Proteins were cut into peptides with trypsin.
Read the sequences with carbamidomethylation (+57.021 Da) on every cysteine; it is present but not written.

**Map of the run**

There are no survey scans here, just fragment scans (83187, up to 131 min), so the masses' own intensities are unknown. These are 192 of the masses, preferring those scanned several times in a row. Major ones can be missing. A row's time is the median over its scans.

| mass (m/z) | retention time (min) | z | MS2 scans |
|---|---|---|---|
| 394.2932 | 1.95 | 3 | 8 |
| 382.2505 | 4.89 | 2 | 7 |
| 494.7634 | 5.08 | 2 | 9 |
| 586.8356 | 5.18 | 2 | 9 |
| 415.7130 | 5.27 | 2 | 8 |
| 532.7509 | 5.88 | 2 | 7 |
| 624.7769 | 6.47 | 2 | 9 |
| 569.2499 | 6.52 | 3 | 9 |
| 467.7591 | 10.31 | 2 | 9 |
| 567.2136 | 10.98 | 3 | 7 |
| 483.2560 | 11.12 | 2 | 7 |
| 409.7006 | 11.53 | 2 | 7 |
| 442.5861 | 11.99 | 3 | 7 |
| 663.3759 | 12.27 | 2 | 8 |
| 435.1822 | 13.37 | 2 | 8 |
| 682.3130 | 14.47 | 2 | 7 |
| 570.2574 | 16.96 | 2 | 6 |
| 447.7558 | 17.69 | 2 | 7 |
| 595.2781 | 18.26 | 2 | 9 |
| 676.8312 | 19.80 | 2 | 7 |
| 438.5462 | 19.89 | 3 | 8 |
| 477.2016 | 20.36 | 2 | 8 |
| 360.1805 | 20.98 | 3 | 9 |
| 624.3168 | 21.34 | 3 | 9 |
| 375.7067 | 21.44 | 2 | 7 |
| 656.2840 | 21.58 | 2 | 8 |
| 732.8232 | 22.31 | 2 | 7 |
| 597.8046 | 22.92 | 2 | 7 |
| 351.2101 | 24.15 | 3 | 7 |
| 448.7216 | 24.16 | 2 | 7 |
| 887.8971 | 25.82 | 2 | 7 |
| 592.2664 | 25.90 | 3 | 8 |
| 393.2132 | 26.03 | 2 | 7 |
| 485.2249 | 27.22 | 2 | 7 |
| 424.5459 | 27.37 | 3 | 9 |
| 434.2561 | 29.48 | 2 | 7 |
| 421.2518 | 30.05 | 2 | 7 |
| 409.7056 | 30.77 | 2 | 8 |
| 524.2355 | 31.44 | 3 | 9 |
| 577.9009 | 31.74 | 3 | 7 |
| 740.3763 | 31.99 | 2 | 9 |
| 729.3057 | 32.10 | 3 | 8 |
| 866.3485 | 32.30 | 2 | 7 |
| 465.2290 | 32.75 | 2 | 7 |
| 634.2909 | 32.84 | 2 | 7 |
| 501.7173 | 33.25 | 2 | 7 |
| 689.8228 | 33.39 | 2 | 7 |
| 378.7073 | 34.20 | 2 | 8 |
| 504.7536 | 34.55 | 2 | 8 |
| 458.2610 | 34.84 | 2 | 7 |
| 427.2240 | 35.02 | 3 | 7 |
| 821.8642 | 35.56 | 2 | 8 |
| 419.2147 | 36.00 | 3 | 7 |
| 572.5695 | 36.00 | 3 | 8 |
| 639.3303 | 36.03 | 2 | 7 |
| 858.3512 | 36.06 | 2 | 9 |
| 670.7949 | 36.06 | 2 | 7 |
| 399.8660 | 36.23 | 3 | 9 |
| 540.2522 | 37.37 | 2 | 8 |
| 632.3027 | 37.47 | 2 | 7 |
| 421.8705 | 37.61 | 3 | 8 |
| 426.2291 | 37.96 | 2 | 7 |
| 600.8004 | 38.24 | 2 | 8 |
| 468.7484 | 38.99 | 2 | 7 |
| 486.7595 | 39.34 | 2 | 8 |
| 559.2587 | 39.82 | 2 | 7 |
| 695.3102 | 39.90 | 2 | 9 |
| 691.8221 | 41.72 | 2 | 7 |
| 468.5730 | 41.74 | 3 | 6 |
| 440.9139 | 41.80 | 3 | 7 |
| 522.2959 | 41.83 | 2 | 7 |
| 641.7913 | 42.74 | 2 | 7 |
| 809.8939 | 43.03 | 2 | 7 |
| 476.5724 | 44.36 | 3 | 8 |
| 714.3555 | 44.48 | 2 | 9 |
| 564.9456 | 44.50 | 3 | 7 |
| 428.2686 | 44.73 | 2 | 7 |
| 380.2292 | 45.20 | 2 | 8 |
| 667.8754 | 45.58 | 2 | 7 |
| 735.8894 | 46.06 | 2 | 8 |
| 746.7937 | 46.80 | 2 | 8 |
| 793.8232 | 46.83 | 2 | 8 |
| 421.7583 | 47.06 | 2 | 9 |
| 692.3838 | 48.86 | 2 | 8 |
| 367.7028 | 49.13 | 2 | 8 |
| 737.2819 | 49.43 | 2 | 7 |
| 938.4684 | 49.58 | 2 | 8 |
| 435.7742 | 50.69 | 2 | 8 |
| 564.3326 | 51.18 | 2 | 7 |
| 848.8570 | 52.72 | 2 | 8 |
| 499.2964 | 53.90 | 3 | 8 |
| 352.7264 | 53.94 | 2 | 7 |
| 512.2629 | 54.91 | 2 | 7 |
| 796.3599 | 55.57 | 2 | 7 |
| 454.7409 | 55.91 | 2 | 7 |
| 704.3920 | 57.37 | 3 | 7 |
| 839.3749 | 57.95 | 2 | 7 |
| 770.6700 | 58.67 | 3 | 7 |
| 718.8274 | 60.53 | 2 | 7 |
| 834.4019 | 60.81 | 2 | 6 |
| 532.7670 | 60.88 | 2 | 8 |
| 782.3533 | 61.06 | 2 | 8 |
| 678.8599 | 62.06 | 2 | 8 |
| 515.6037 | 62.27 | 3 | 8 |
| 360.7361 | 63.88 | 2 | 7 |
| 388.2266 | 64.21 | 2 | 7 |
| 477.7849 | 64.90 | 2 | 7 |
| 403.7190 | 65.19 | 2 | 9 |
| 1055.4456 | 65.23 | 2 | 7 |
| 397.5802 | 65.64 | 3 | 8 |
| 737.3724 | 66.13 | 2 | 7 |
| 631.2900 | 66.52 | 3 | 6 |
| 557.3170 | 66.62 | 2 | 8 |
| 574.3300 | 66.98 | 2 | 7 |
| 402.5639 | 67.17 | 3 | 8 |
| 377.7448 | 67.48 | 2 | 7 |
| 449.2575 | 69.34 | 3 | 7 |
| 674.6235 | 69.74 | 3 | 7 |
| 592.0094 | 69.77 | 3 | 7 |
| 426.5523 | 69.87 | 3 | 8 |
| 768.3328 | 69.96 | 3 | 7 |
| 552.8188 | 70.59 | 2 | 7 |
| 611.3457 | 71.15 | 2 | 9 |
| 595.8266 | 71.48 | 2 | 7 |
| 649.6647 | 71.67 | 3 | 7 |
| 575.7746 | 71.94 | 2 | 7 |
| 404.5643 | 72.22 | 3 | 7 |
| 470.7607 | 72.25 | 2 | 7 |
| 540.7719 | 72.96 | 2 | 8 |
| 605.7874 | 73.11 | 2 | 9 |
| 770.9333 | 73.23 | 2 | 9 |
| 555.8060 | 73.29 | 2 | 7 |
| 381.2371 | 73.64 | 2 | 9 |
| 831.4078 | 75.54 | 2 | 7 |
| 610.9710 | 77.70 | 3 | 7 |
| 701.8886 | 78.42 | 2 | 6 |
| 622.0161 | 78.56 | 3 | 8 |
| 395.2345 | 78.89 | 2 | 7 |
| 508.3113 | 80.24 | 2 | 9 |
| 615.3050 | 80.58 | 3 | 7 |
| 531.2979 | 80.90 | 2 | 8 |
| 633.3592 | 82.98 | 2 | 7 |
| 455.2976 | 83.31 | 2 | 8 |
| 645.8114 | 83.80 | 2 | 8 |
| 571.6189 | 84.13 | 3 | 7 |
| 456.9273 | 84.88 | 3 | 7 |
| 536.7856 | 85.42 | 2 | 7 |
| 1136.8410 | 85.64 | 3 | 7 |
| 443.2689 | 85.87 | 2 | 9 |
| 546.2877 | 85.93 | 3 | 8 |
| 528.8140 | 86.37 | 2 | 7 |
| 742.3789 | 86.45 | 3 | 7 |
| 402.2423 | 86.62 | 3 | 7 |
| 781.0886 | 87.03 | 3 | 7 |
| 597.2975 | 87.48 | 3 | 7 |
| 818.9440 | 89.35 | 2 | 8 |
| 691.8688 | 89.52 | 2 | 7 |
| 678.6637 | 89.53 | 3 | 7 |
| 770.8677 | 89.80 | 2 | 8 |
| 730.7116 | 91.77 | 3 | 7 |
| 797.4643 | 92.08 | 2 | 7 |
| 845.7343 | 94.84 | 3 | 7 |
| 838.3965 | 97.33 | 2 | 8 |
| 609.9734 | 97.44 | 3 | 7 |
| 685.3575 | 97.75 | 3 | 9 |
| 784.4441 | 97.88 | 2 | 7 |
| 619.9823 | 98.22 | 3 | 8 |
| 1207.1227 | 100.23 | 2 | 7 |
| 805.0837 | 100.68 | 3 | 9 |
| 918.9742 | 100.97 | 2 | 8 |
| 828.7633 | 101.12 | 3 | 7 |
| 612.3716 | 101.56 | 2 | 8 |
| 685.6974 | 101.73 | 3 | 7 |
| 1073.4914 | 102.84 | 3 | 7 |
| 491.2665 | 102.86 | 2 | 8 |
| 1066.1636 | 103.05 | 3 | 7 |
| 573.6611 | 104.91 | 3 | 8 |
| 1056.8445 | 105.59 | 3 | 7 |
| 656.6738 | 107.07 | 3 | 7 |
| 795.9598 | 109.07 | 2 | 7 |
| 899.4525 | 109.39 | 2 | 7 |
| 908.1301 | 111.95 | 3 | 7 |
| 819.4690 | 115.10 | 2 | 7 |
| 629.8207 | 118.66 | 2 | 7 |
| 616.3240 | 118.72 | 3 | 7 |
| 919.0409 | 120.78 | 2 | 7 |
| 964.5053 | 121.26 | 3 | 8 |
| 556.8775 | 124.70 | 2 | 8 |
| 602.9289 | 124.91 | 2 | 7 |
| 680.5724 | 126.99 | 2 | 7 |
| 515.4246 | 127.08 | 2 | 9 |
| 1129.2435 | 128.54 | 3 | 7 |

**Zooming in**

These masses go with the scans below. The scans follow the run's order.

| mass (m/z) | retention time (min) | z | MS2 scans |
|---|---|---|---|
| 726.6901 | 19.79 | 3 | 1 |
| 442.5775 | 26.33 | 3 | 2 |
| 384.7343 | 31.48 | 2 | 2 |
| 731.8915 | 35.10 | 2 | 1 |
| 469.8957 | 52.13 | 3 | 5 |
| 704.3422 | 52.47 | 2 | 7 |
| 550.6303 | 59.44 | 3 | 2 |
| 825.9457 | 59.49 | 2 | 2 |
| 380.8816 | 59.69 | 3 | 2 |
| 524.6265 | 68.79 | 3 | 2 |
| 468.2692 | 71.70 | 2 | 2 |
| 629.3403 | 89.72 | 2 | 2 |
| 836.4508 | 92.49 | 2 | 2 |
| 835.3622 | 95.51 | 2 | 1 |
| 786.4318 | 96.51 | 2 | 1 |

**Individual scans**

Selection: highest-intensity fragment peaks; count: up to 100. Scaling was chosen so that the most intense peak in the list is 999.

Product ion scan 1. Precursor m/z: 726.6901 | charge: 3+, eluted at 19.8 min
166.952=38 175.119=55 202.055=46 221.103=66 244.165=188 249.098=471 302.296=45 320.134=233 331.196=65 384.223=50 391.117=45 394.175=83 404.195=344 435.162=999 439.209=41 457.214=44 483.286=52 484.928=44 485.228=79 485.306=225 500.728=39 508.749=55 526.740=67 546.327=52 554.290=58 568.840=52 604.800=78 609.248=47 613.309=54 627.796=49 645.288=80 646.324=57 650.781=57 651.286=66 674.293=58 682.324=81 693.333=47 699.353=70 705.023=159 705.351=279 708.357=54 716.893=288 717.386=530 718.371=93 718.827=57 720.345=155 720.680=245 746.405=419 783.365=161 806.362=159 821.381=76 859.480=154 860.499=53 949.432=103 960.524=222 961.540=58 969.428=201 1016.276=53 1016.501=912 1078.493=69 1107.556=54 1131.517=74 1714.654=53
Plausible peptides:
- EGRNPQTGETM[+15.9949]TIEASKSPK selected as M+1 0.99
Assigned peaks: y2 (244.165); y3 (331.196); y5 (546.327); y7 (746.405); y8 (859.480); y9 (960.524); y10 (1107.556); y10(2+) (554.290); b4 (457.214); b6 (682.324); b7 (783.365); b9 (969.428); b9(2+) (485.228); b4-H2O (439.209); b10-H2O(2+) (526.740); b12-H2O(2+) (650.781); b12-NH3(2+) (651.286); parent-CH4SO(3+) (705.023); parent-H2O(3+) (720.345); parent-NH3(3+) (720.680); parent-CH4SO(3+) 13C (705.351)

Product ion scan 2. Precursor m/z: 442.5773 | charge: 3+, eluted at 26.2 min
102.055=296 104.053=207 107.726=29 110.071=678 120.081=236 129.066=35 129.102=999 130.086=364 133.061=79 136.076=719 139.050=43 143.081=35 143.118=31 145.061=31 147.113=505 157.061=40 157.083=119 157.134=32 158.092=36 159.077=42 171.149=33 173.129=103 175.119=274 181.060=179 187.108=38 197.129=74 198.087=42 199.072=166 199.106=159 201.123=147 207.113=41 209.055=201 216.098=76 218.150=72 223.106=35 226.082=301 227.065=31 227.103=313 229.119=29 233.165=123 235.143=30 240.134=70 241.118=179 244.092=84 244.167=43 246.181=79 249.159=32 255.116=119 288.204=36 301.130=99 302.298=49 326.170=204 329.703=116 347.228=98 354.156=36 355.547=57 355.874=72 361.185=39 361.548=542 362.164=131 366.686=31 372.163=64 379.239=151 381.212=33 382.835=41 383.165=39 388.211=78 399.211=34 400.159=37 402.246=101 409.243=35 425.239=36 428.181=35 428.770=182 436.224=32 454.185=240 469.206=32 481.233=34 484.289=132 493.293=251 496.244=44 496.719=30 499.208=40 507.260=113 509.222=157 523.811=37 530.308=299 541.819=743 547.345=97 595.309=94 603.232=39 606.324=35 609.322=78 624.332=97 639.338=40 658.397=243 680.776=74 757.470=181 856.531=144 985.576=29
Plausible peptides:
- ENPEVVRQNIK 0.50
- ENPEVVKQNIR 0.40
Assigned peaks, taking the likeliest candidate: y1 (147.113); y5 (658.397); y5(2+) (329.703); y6 (757.470); y6(2+) (379.239); y7 (856.531); y7(2+) (428.770); y8 (985.576); y8(2+) (493.293); y9(2+) (541.819); y9(3+) (361.548); b2 (244.092); y1-H2O (129.102); y1-NH3 (130.086); y8-H2O(2+) (484.289); b2-H2O (226.082); b2-NH3 (227.065); a1 (102.055); a2 (216.098); int. PEV (326.170); int. RQN (399.211); int. PEVV (425.239)

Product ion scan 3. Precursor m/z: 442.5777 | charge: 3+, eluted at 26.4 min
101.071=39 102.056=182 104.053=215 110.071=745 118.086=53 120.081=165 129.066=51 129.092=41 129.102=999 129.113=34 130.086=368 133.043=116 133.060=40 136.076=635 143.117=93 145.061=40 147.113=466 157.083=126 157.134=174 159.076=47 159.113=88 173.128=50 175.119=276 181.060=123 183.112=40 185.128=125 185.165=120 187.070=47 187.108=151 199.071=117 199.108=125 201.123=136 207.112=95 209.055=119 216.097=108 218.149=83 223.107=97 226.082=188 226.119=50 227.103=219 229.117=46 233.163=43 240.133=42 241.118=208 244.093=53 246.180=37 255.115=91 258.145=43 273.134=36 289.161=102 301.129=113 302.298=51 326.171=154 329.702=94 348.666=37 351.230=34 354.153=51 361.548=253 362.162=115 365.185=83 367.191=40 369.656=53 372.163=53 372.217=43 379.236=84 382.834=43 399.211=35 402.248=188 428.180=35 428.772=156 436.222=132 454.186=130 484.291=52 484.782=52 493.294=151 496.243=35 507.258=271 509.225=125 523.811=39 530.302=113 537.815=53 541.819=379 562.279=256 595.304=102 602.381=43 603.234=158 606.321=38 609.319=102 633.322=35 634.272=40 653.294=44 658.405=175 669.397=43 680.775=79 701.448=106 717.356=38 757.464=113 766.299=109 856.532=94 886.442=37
Plausible peptides:
- ENPEVVRQNIK 0.90
Assigned peaks: y1 (147.113); y5 (658.405); y5(2+) (329.702); y6 (757.464); y6(2+) (379.236); y7 (856.532); y7(2+) (428.772); y8(2+) (493.294); y9(2+) (541.819); y9(3+) (361.548); b2 (244.093); y1-H2O (129.102); y1-NH3 (130.086); y8-H2O(2+) (484.291); y8-NH3(2+) (484.782); b2-H2O (226.082); a1 (102.056); a2 (216.097); int. PEV (326.171); int. RQN (399.211); immonium Q (101.071); immonium R (129.113)

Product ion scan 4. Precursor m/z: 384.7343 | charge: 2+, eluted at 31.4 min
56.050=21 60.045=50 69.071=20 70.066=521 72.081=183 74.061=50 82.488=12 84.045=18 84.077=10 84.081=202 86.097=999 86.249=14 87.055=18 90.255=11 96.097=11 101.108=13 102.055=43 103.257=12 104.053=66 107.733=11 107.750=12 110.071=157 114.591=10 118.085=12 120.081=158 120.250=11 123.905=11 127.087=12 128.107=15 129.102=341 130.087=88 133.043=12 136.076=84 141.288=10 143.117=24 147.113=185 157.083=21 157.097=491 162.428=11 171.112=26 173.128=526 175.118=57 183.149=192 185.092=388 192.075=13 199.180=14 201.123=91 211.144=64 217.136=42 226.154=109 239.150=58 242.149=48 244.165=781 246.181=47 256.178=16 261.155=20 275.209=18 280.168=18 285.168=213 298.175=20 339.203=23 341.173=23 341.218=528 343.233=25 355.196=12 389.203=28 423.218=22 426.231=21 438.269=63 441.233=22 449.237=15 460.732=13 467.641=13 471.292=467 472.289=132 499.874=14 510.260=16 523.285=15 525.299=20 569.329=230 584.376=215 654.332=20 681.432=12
Plausible peptides:
- SPIGAVPK 0.98
Assigned peaks: y1 (147.113); y2 (244.165); y3 (343.233); y5 (471.292); y6 (584.376); y7 (681.432); y7(2+) (341.218); b2 (185.092); b3 (298.175); b4 (355.196); b5 (426.231); b6 (525.299); y1-H2O (129.102); y1-NH3 (130.087); y2-H2O (226.154); b3-H2O (280.168); a1 (60.045); a2 (157.097); int. IG-CO (143.117); int. IG (171.112); int. PI-CO (183.149); int. PI (211.144); int. IGA (242.149); int. PIGA (339.203); int. PIGAV (438.269); immonium P (70.066); immonium V (72.081); immonium K-NH3 (84.081); immonium L/I (86.097); immonium K (101.108)

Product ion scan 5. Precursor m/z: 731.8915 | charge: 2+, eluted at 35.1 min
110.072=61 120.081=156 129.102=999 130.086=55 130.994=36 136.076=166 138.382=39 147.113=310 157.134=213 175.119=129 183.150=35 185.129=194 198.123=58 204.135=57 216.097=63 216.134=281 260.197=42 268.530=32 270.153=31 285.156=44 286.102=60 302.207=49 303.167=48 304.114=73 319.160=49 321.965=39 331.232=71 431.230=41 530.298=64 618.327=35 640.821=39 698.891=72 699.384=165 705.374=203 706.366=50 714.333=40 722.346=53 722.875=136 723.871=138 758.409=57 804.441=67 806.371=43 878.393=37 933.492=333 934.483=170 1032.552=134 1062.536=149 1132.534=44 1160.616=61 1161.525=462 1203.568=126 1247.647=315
Plausible peptides:
- SKSQVEVSATDAIK 0.99
Assigned peaks: y1 (147.113); y2 (260.197); y3 (331.232); y7 (705.374); y8 (804.441); y9 (933.492); y10 (1032.552); y11 (1160.616); y12 (1247.647); b2 (216.134); b3 (303.167); b4 (431.230); b5 (530.298); b7 (758.409); b11 (1132.534); b12 (1203.568); y1-H2O (129.102); y1-NH3 (130.086); b2-H2O (198.123); b3-H2O (285.156); parent-H2O(2+) (722.875)

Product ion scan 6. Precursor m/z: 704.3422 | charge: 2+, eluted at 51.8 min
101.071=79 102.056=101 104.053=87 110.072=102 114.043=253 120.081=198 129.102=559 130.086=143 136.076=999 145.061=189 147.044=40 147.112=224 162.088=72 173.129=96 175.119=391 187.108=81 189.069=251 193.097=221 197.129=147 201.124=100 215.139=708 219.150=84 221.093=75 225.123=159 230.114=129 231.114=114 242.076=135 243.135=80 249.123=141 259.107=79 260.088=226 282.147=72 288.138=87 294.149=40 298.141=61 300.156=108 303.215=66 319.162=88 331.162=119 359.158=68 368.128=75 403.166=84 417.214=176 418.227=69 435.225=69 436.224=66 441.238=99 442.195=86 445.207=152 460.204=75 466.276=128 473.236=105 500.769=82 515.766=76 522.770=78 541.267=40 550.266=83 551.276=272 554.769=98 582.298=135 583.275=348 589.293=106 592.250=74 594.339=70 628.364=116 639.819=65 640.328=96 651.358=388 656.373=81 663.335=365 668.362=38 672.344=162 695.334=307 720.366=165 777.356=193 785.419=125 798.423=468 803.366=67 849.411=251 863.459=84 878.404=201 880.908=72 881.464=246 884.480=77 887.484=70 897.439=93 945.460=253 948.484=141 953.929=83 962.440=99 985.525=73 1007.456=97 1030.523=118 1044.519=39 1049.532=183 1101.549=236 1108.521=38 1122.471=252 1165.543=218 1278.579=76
Plausible peptides:
- EIGYMYGQYKR 0.99
Assigned peaks: y1 (175.119); y2 (303.215); y3 (466.276); y4 (594.339); y5 (651.358); y7 (945.460); y7(2+) (473.236); y8 (1108.521); y8(2+) (554.769); y9 (1165.543); y9(2+) (583.275); y10(2+) (639.819); b2 (243.135); b3 (300.156); b2-H2O (225.123); b3-H2O (282.147); b4-H2O (445.207); a1 (102.056); a2 (215.139); parent-H2O(2+) (695.334); immonium Q (101.071); immonium M (104.053); immonium Y (136.076)
Looks chimeric with: MGVDETGMGNVGDK (2+), giving y1 (147.112); b2 (189.069); b3 (288.138); y3 (319.162); b4 (403.166); y6 (589.293); y8 (777.356); y9 (878.404); y11 (1122.471)

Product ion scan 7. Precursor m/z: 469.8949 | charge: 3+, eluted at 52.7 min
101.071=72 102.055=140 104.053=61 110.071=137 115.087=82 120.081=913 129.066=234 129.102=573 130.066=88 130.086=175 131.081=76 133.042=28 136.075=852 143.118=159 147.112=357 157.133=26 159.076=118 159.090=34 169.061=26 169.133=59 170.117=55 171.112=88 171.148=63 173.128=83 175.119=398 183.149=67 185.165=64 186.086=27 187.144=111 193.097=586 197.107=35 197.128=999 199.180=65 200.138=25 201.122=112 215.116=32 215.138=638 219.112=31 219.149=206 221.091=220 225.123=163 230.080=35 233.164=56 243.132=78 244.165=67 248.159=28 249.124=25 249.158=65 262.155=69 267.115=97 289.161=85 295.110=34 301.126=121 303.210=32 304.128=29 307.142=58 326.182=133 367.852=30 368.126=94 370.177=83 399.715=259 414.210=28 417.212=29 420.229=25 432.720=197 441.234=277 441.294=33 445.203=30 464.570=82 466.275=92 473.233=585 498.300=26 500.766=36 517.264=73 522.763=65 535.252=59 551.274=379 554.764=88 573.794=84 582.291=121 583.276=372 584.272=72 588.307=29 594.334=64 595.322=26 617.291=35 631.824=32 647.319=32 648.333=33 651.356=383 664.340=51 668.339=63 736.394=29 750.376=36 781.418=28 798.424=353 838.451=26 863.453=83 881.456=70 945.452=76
The same neutral mass as scan 6, at another charge. Recurring here: that scan's y2, y3, y4, y5, y7, y7(2+), y8(2+) and y9(2+).
Plausible peptides:
- EIGYMYGQYKR 0.99
Assigned peaks: y1 (175.119); y2 (303.210); y3 (466.275); y4 (594.334); y5 (651.356); y5(2+) (326.182); y7 (945.452); y7(2+) (473.233); y8(2+) (554.764); y8(3+) (370.177); y9(2+) (583.276); b2 (243.132); y4-NH3(2+) (289.161); b2-H2O (225.123); b4-H2O (445.203); a1 (102.055); a2 (215.138); immonium Q (101.071); immonium M (104.053); immonium Y (136.075)

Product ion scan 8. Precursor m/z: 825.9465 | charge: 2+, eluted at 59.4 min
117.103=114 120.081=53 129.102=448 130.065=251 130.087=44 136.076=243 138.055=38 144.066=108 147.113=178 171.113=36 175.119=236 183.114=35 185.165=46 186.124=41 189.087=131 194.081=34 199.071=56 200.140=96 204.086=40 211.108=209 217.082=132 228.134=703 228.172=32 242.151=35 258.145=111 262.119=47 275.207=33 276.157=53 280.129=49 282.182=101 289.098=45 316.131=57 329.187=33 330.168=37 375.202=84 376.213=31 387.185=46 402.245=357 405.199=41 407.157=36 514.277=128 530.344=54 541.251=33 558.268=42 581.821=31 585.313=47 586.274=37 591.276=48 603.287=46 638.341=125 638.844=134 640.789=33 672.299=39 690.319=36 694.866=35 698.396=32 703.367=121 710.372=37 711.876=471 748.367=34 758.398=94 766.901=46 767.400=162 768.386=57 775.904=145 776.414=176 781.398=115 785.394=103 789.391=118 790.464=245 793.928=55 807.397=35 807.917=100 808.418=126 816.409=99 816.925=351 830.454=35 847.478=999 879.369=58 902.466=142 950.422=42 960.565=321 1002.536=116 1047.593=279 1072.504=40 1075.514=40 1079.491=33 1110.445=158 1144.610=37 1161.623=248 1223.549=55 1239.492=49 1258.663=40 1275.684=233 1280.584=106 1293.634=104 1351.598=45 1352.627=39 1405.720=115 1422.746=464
Plausible peptides:
- VQFNNSIGPYKGGLR selected as M+1 0.99
Assigned peaks: y1 (175.119); y4 (402.245); y5 (530.344); y7 (790.464); y8 (847.478); y9 (960.565); y10 (1047.593); y11 (1161.623); y12 (1275.684); y12(2+) (638.341); y13 (1422.746); y13(2+) (711.876); y14(2+) (775.904); b2 (228.134); b3 (375.202); b5 (603.287); b6 (690.319); y8-NH3 (830.454); y11-NH3 (1144.610); y12-NH3 (1258.663); y13-NH3 (1405.720); y13-NH3(2+) (703.367); y14-H2O(2+) (766.901); y14-NH3(2+) (767.400); b2-NH3 (211.108); b7-H2O (785.394); a2 (200.140); parent-NH3(2+) (816.925); int. IG (171.113); int. KG (186.124); int. SIG (258.145); int. FN (262.119); immonium F (120.081); immonium Y (136.076); y12(2+) 13C (638.844)

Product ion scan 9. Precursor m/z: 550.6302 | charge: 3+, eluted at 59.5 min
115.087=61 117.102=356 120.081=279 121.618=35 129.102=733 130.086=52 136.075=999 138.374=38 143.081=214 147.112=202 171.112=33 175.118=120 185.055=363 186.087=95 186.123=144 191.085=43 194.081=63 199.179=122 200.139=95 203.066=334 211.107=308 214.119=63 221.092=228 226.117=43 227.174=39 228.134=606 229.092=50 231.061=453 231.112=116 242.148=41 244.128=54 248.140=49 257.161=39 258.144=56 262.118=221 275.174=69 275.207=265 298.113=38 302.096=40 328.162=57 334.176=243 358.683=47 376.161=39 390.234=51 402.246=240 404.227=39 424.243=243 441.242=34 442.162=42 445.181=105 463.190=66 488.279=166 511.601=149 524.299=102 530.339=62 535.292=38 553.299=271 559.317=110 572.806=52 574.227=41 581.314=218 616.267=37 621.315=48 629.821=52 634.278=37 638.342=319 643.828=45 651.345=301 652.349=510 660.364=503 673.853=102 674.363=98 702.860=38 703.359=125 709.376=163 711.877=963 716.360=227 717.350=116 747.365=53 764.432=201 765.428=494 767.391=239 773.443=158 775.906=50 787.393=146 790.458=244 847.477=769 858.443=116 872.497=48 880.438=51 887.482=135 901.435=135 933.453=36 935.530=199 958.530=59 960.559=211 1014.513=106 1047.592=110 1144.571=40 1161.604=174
Plausible peptides:
- VQFNNSIGPYKGGLR 0.99
Assigned peaks: y1 (175.118); y4 (402.246); y5 (530.339); y7 (790.458); y8 (847.477); y8(2+) (424.243); y9 (960.559); y10 (1047.592); y10(2+) (524.299); y12(2+) (638.342); y13(2+) (711.877); y14(2+) (775.906); b2 (228.134); y5-NH3(2+) (257.161); y11-NH3(2+) (572.806); y13-NH3(2+) (703.359); y14-NH3(2+) (767.391); b2-NH3 (211.107); a2 (200.139); int. SIG (258.144); int. FNN (376.161); int. FNNS (463.190); immonium F (120.081); immonium Y (136.075)

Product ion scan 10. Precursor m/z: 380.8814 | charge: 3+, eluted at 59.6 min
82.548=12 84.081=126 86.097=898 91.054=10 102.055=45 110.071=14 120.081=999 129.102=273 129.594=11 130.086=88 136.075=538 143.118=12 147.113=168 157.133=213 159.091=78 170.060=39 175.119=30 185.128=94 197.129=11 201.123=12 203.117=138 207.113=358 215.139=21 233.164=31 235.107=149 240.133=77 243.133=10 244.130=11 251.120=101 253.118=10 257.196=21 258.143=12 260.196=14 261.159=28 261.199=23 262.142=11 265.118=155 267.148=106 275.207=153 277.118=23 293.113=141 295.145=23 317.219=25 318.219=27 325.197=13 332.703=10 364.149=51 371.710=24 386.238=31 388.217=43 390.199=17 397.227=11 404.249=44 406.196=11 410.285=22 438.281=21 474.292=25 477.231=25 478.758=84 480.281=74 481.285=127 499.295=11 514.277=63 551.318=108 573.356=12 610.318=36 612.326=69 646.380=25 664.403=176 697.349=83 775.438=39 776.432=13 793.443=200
Plausible peptides:
- LAYELFEKK 0.99
Assigned peaks: y1 (147.113); y2 (275.207); y3 (404.249); y4 (551.318); y5 (664.403); y5(2+) (332.703); y6 (793.443); y6(2+) (397.227); y7(2+) (478.758); y8(2+) (514.277); b2 (185.128); b4 (477.231); y1-H2O (129.102); y1-NH3 (130.086); y2-H2O (257.196); y2-NH3(2+) (129.594); y3-H2O (386.238); y6-H2O (775.438); y6-H2O(2+) (388.217); a2 (157.133); int. AY-CO (207.113); int. EL-CO (215.139); int. LF-CO (233.164); int. AY (235.107); int. EK-H2O (240.133); int. EL (243.133); int. EK (258.143); int. LF (261.159); int. YE-CO (265.118); int. FE (277.118); int. YE (293.113); int. AYE (364.149); int. ELF (390.199); int. YEL (406.196); immonium K-NH3 (84.081); immonium L/I (86.097); immonium E (102.055); immonium F (120.081); immonium Y (136.075)

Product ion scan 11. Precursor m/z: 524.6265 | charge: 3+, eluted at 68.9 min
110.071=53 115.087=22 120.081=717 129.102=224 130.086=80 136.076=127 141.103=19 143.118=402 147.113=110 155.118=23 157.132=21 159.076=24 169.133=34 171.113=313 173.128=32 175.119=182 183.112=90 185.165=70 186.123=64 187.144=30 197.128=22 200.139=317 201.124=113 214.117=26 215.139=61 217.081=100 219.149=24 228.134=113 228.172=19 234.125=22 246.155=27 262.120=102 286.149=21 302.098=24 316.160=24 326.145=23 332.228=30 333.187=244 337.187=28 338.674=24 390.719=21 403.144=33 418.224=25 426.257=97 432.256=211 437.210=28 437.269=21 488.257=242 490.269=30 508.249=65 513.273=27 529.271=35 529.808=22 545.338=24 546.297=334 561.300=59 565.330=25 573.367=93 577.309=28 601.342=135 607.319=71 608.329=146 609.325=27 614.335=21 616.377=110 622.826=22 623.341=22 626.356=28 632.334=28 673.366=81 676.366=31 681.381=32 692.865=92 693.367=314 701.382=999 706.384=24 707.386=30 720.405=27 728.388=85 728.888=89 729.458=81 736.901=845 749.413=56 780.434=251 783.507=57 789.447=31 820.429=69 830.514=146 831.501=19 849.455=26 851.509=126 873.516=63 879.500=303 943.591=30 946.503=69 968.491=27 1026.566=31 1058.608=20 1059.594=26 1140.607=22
Plausible peptides:
- IAGEQLPAVFNVSAR 0.90
Assigned peaks: y1 (175.119); y2 (246.155); y3 (333.187); y4 (432.256); y5 (546.297); y6 (693.367); y11(2+) (601.342); b8 (780.434); b9 (879.500); b10 (1026.566); b11 (1140.607); y3-NH3 (316.160); y5-NH3 (529.271); y6-NH3(2+) (338.674); a2 (157.132); immonium F (120.081)

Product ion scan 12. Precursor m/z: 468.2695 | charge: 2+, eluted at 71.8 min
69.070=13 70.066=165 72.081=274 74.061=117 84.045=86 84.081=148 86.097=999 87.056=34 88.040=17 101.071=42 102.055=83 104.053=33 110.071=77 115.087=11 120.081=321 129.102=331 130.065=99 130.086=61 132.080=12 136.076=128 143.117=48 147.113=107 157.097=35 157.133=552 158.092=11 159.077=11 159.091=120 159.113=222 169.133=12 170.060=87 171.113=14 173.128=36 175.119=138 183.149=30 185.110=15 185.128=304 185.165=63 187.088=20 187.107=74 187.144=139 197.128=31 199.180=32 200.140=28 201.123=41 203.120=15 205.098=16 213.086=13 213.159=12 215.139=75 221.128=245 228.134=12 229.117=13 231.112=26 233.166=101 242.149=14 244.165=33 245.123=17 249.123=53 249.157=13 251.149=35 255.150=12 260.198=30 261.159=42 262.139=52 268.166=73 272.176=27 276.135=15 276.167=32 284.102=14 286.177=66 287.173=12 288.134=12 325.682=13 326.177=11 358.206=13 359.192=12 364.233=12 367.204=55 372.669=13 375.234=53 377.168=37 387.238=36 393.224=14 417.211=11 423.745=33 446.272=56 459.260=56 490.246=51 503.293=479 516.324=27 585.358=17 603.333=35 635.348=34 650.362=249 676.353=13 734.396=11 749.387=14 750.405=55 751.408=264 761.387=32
Plausible peptides:
- ALTFGALSR 0.99
Assigned peaks: y1 (175.119); y3 (375.234); y4 (446.272); y5 (503.293); y6 (650.362); y6(2+) (325.682); y7 (751.408); b2 (185.128); b3 (286.177); y1-NH3 (158.092); y2-NH3 (245.123); y3-NH3 (358.206); y7-H2O(2+) (367.204); y8-H2O(2+) (423.745); b3-H2O (268.166); a2 (157.133); parent-H2O(2+) (459.260); int. LS-CO (173.128); int. LT-CO (187.144); int. LT-H2O (197.128); int. LS (201.123); int. FG (205.098); int. LT (215.139); int. TF-CO (221.128); int. TF-H2O (231.112); int. GAL (242.149); int. TF (249.123); int. FGA (276.135); immonium T (74.061); immonium L/I (86.097); immonium F (120.081)

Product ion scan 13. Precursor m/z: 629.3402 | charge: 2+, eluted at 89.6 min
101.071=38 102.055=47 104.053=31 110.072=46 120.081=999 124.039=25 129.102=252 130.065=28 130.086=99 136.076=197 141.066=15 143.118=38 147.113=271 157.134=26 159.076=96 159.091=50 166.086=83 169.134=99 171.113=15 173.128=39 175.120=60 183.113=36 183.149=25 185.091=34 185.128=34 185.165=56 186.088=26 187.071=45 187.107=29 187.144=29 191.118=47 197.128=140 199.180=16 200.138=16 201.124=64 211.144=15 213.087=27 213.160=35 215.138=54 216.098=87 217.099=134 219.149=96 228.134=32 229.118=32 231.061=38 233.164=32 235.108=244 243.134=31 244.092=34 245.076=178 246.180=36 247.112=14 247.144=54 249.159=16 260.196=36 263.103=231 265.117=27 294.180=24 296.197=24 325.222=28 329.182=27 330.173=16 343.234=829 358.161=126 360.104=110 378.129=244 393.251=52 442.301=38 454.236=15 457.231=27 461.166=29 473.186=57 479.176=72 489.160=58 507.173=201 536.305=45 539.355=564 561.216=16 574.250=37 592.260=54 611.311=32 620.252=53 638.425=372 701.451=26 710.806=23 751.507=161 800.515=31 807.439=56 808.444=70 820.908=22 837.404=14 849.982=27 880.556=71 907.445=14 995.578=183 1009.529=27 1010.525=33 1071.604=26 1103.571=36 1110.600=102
Plausible peptides:
- FDDEIVPVPVK 0.99
Assigned peaks: y1 (147.113); y2 (246.180); y3 (343.234); y4 (442.301); y5 (539.355); y6 (638.425); y7 (751.507); y8 (880.556); y9 (995.578); y10 (1110.600); b2 (263.103); b3 (378.129); b4 (507.173); b5 (620.252); y1-H2O (129.102); y1-NH3 (130.086); y3-H2O (325.222); b4-H2O (489.160); a2 (235.108); a4 (479.176); a5 (592.260); int. VP-CO (169.134); int. IV-CO (185.165); int. VP (197.128); int. IV (213.160); int. EI-CO (215.138); int. DD (231.061); int. EI (243.134); int. DE (245.076); int. PVP (294.180); int. VPV (296.197); int. DEI (358.161); int. DDE (360.104); int. VPVP (393.251); int. DEIV (457.231); int. DDEI (473.186); immonium E (102.055); immonium F (120.081)

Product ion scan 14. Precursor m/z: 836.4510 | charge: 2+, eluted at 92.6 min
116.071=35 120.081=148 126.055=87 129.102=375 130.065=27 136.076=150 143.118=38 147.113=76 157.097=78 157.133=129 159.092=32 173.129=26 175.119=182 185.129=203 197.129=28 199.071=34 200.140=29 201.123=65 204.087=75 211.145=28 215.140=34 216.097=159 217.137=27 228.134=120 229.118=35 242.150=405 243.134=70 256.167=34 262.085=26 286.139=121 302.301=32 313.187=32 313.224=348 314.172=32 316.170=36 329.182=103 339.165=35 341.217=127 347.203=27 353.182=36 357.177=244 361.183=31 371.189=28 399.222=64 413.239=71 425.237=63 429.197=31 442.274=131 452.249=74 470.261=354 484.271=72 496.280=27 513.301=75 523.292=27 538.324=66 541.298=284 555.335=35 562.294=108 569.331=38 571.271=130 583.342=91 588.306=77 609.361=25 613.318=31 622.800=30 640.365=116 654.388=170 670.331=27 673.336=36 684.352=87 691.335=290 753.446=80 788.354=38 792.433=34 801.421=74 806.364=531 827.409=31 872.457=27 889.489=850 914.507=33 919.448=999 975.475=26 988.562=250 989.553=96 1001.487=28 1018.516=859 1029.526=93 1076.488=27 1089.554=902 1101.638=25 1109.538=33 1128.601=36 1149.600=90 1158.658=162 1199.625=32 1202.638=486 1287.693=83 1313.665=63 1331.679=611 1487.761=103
Plausible peptides:
- IAGVELAVIDENTTAR 0.99
Assigned peaks: y1 (175.119); y3 (347.203); y5 (562.294); y6 (691.335); y7 (806.364); y8 (919.448); y9 (1018.516); y10 (1089.554); y11 (1202.638); y12 (1331.679); y14 (1487.761); b2 (185.129); b3 (242.150); b4 (341.217); b5 (470.261); b6 (583.342); b7 (654.388); b8 (753.446); y7-H2O (788.354); y9-NH3 (1001.487); y12-H2O (1313.665); b5-H2O (452.249); a2 (157.133); a4 (313.224); int. GV-CO (129.102); int. GV (157.097); int. VE-CO (201.123); int. EL-CO (215.140); int. NT (216.097); int. AGV (228.134); int. VE (229.118); int. EL (243.134); int. GVE (286.139); int. ELA (314.172); int. AGVE (357.177); int. GVEL (399.222); int. VELA (413.239)

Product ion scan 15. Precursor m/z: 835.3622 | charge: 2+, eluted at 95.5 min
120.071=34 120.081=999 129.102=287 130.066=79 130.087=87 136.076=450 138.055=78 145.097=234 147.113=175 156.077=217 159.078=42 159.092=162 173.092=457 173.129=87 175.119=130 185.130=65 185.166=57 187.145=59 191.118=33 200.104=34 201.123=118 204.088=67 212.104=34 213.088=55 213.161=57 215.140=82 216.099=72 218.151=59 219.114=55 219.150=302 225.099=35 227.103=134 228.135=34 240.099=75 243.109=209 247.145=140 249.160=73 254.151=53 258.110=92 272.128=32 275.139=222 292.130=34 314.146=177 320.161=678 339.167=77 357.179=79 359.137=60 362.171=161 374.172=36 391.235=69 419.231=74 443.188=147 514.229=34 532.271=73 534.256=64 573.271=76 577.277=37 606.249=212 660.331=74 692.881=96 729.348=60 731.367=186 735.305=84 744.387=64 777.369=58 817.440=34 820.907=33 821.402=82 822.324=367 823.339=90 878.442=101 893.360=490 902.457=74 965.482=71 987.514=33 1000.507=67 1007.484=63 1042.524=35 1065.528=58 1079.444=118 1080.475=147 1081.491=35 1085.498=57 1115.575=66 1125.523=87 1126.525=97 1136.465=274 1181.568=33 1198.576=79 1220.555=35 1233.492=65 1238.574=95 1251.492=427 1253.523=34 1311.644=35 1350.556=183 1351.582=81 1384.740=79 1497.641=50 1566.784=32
Plausible peptides:
- TAFVDGWASEYEASH 0.99
Assigned peaks: y1 (156.077); y2 (243.109); y3 (314.146); y4 (443.188); y5 (606.249); y7 (822.324); y8 (893.360); y9 (1079.444); y10 (1136.465); y11 (1251.492); y12 (1350.556); y13 (1497.641); b2 (173.092); b3 (320.161); b4 (419.231); b5 (534.256); y2-H2O (225.099); y11-H2O (1233.492); b6-H2O (573.271); a2 (145.097); a4 (391.235); int. AS (159.078); int. AF-CO (191.118); int. AF (219.114); int. FV-CO (219.150); int. FV (247.145); int. DGW (359.137); int. FVD (362.171); immonium F (120.081); immonium Y (136.076); immonium W (159.092)

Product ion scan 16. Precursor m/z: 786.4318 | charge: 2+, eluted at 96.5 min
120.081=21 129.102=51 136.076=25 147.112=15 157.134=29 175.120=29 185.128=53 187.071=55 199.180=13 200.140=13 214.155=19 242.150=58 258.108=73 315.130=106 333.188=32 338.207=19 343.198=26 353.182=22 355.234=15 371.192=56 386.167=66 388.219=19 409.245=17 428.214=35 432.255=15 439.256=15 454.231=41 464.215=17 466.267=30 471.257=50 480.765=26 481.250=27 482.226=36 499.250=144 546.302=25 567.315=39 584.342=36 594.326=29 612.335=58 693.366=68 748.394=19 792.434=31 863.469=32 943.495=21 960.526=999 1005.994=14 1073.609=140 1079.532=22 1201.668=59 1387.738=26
Same neutral mass as scan 11, at another charge, but 28 min later. The peaks in common include scan 11's y1, y3, y4, y5 and y6.
Plausible peptides:
- IAGEQLPAVFNVSAR 0.99
Assigned peaks: y1 (175.120); y3 (333.188); y4 (432.255); y5 (546.302); y6 (693.366); y7 (792.434); y8 (863.469); y9 (960.526); y9(2+) (480.765); y10 (1073.609); y11 (1201.668); y13 (1387.738); b2 (185.128); b3 (242.150); b4 (371.192); b5 (499.250); b6 (612.335); y9-NH3 (943.495); b4-H2O (353.182); b5-NH3 (482.226); b6-H2O (594.326); a2 (157.134); a3 (214.155); a4 (343.198); a5 (471.257); a6 (584.342); int. GE (187.071); int. EQ (258.108); int. GEQ (315.130); int. AGEQ (386.167); int. GEQL (428.214); immonium F (120.081)

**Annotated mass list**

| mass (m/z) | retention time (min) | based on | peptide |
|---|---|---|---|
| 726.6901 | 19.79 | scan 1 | EGRNPQTGETM[+15.9949]TIEASKSPK selected as M+1 |
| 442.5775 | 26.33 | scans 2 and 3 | ENPEVVRQNIK |
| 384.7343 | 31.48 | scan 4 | SPIGAVPK |
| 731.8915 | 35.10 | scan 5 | SKSQVEVSATDAIK |
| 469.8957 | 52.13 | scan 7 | EIGYMYGQYKR |
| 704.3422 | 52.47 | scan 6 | EIGYMYGQYKR |
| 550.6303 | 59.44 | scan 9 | VQFNNSIGPYKGGLR |
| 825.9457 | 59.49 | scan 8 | VQFNNSIGPYKGGLR selected as M+1 |
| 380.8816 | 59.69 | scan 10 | LAYELFEKK |
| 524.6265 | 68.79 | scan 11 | IAGEQLPAVFNVSAR |
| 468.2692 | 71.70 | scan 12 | ALTFGALSR |
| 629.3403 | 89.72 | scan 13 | FDDEIVPVPVK |
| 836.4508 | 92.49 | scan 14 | IAGVELAVIDENTTAR |
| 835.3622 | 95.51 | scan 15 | TAFVDGWASEYEASH |
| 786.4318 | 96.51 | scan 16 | IAGEQLPAVFNVSAR |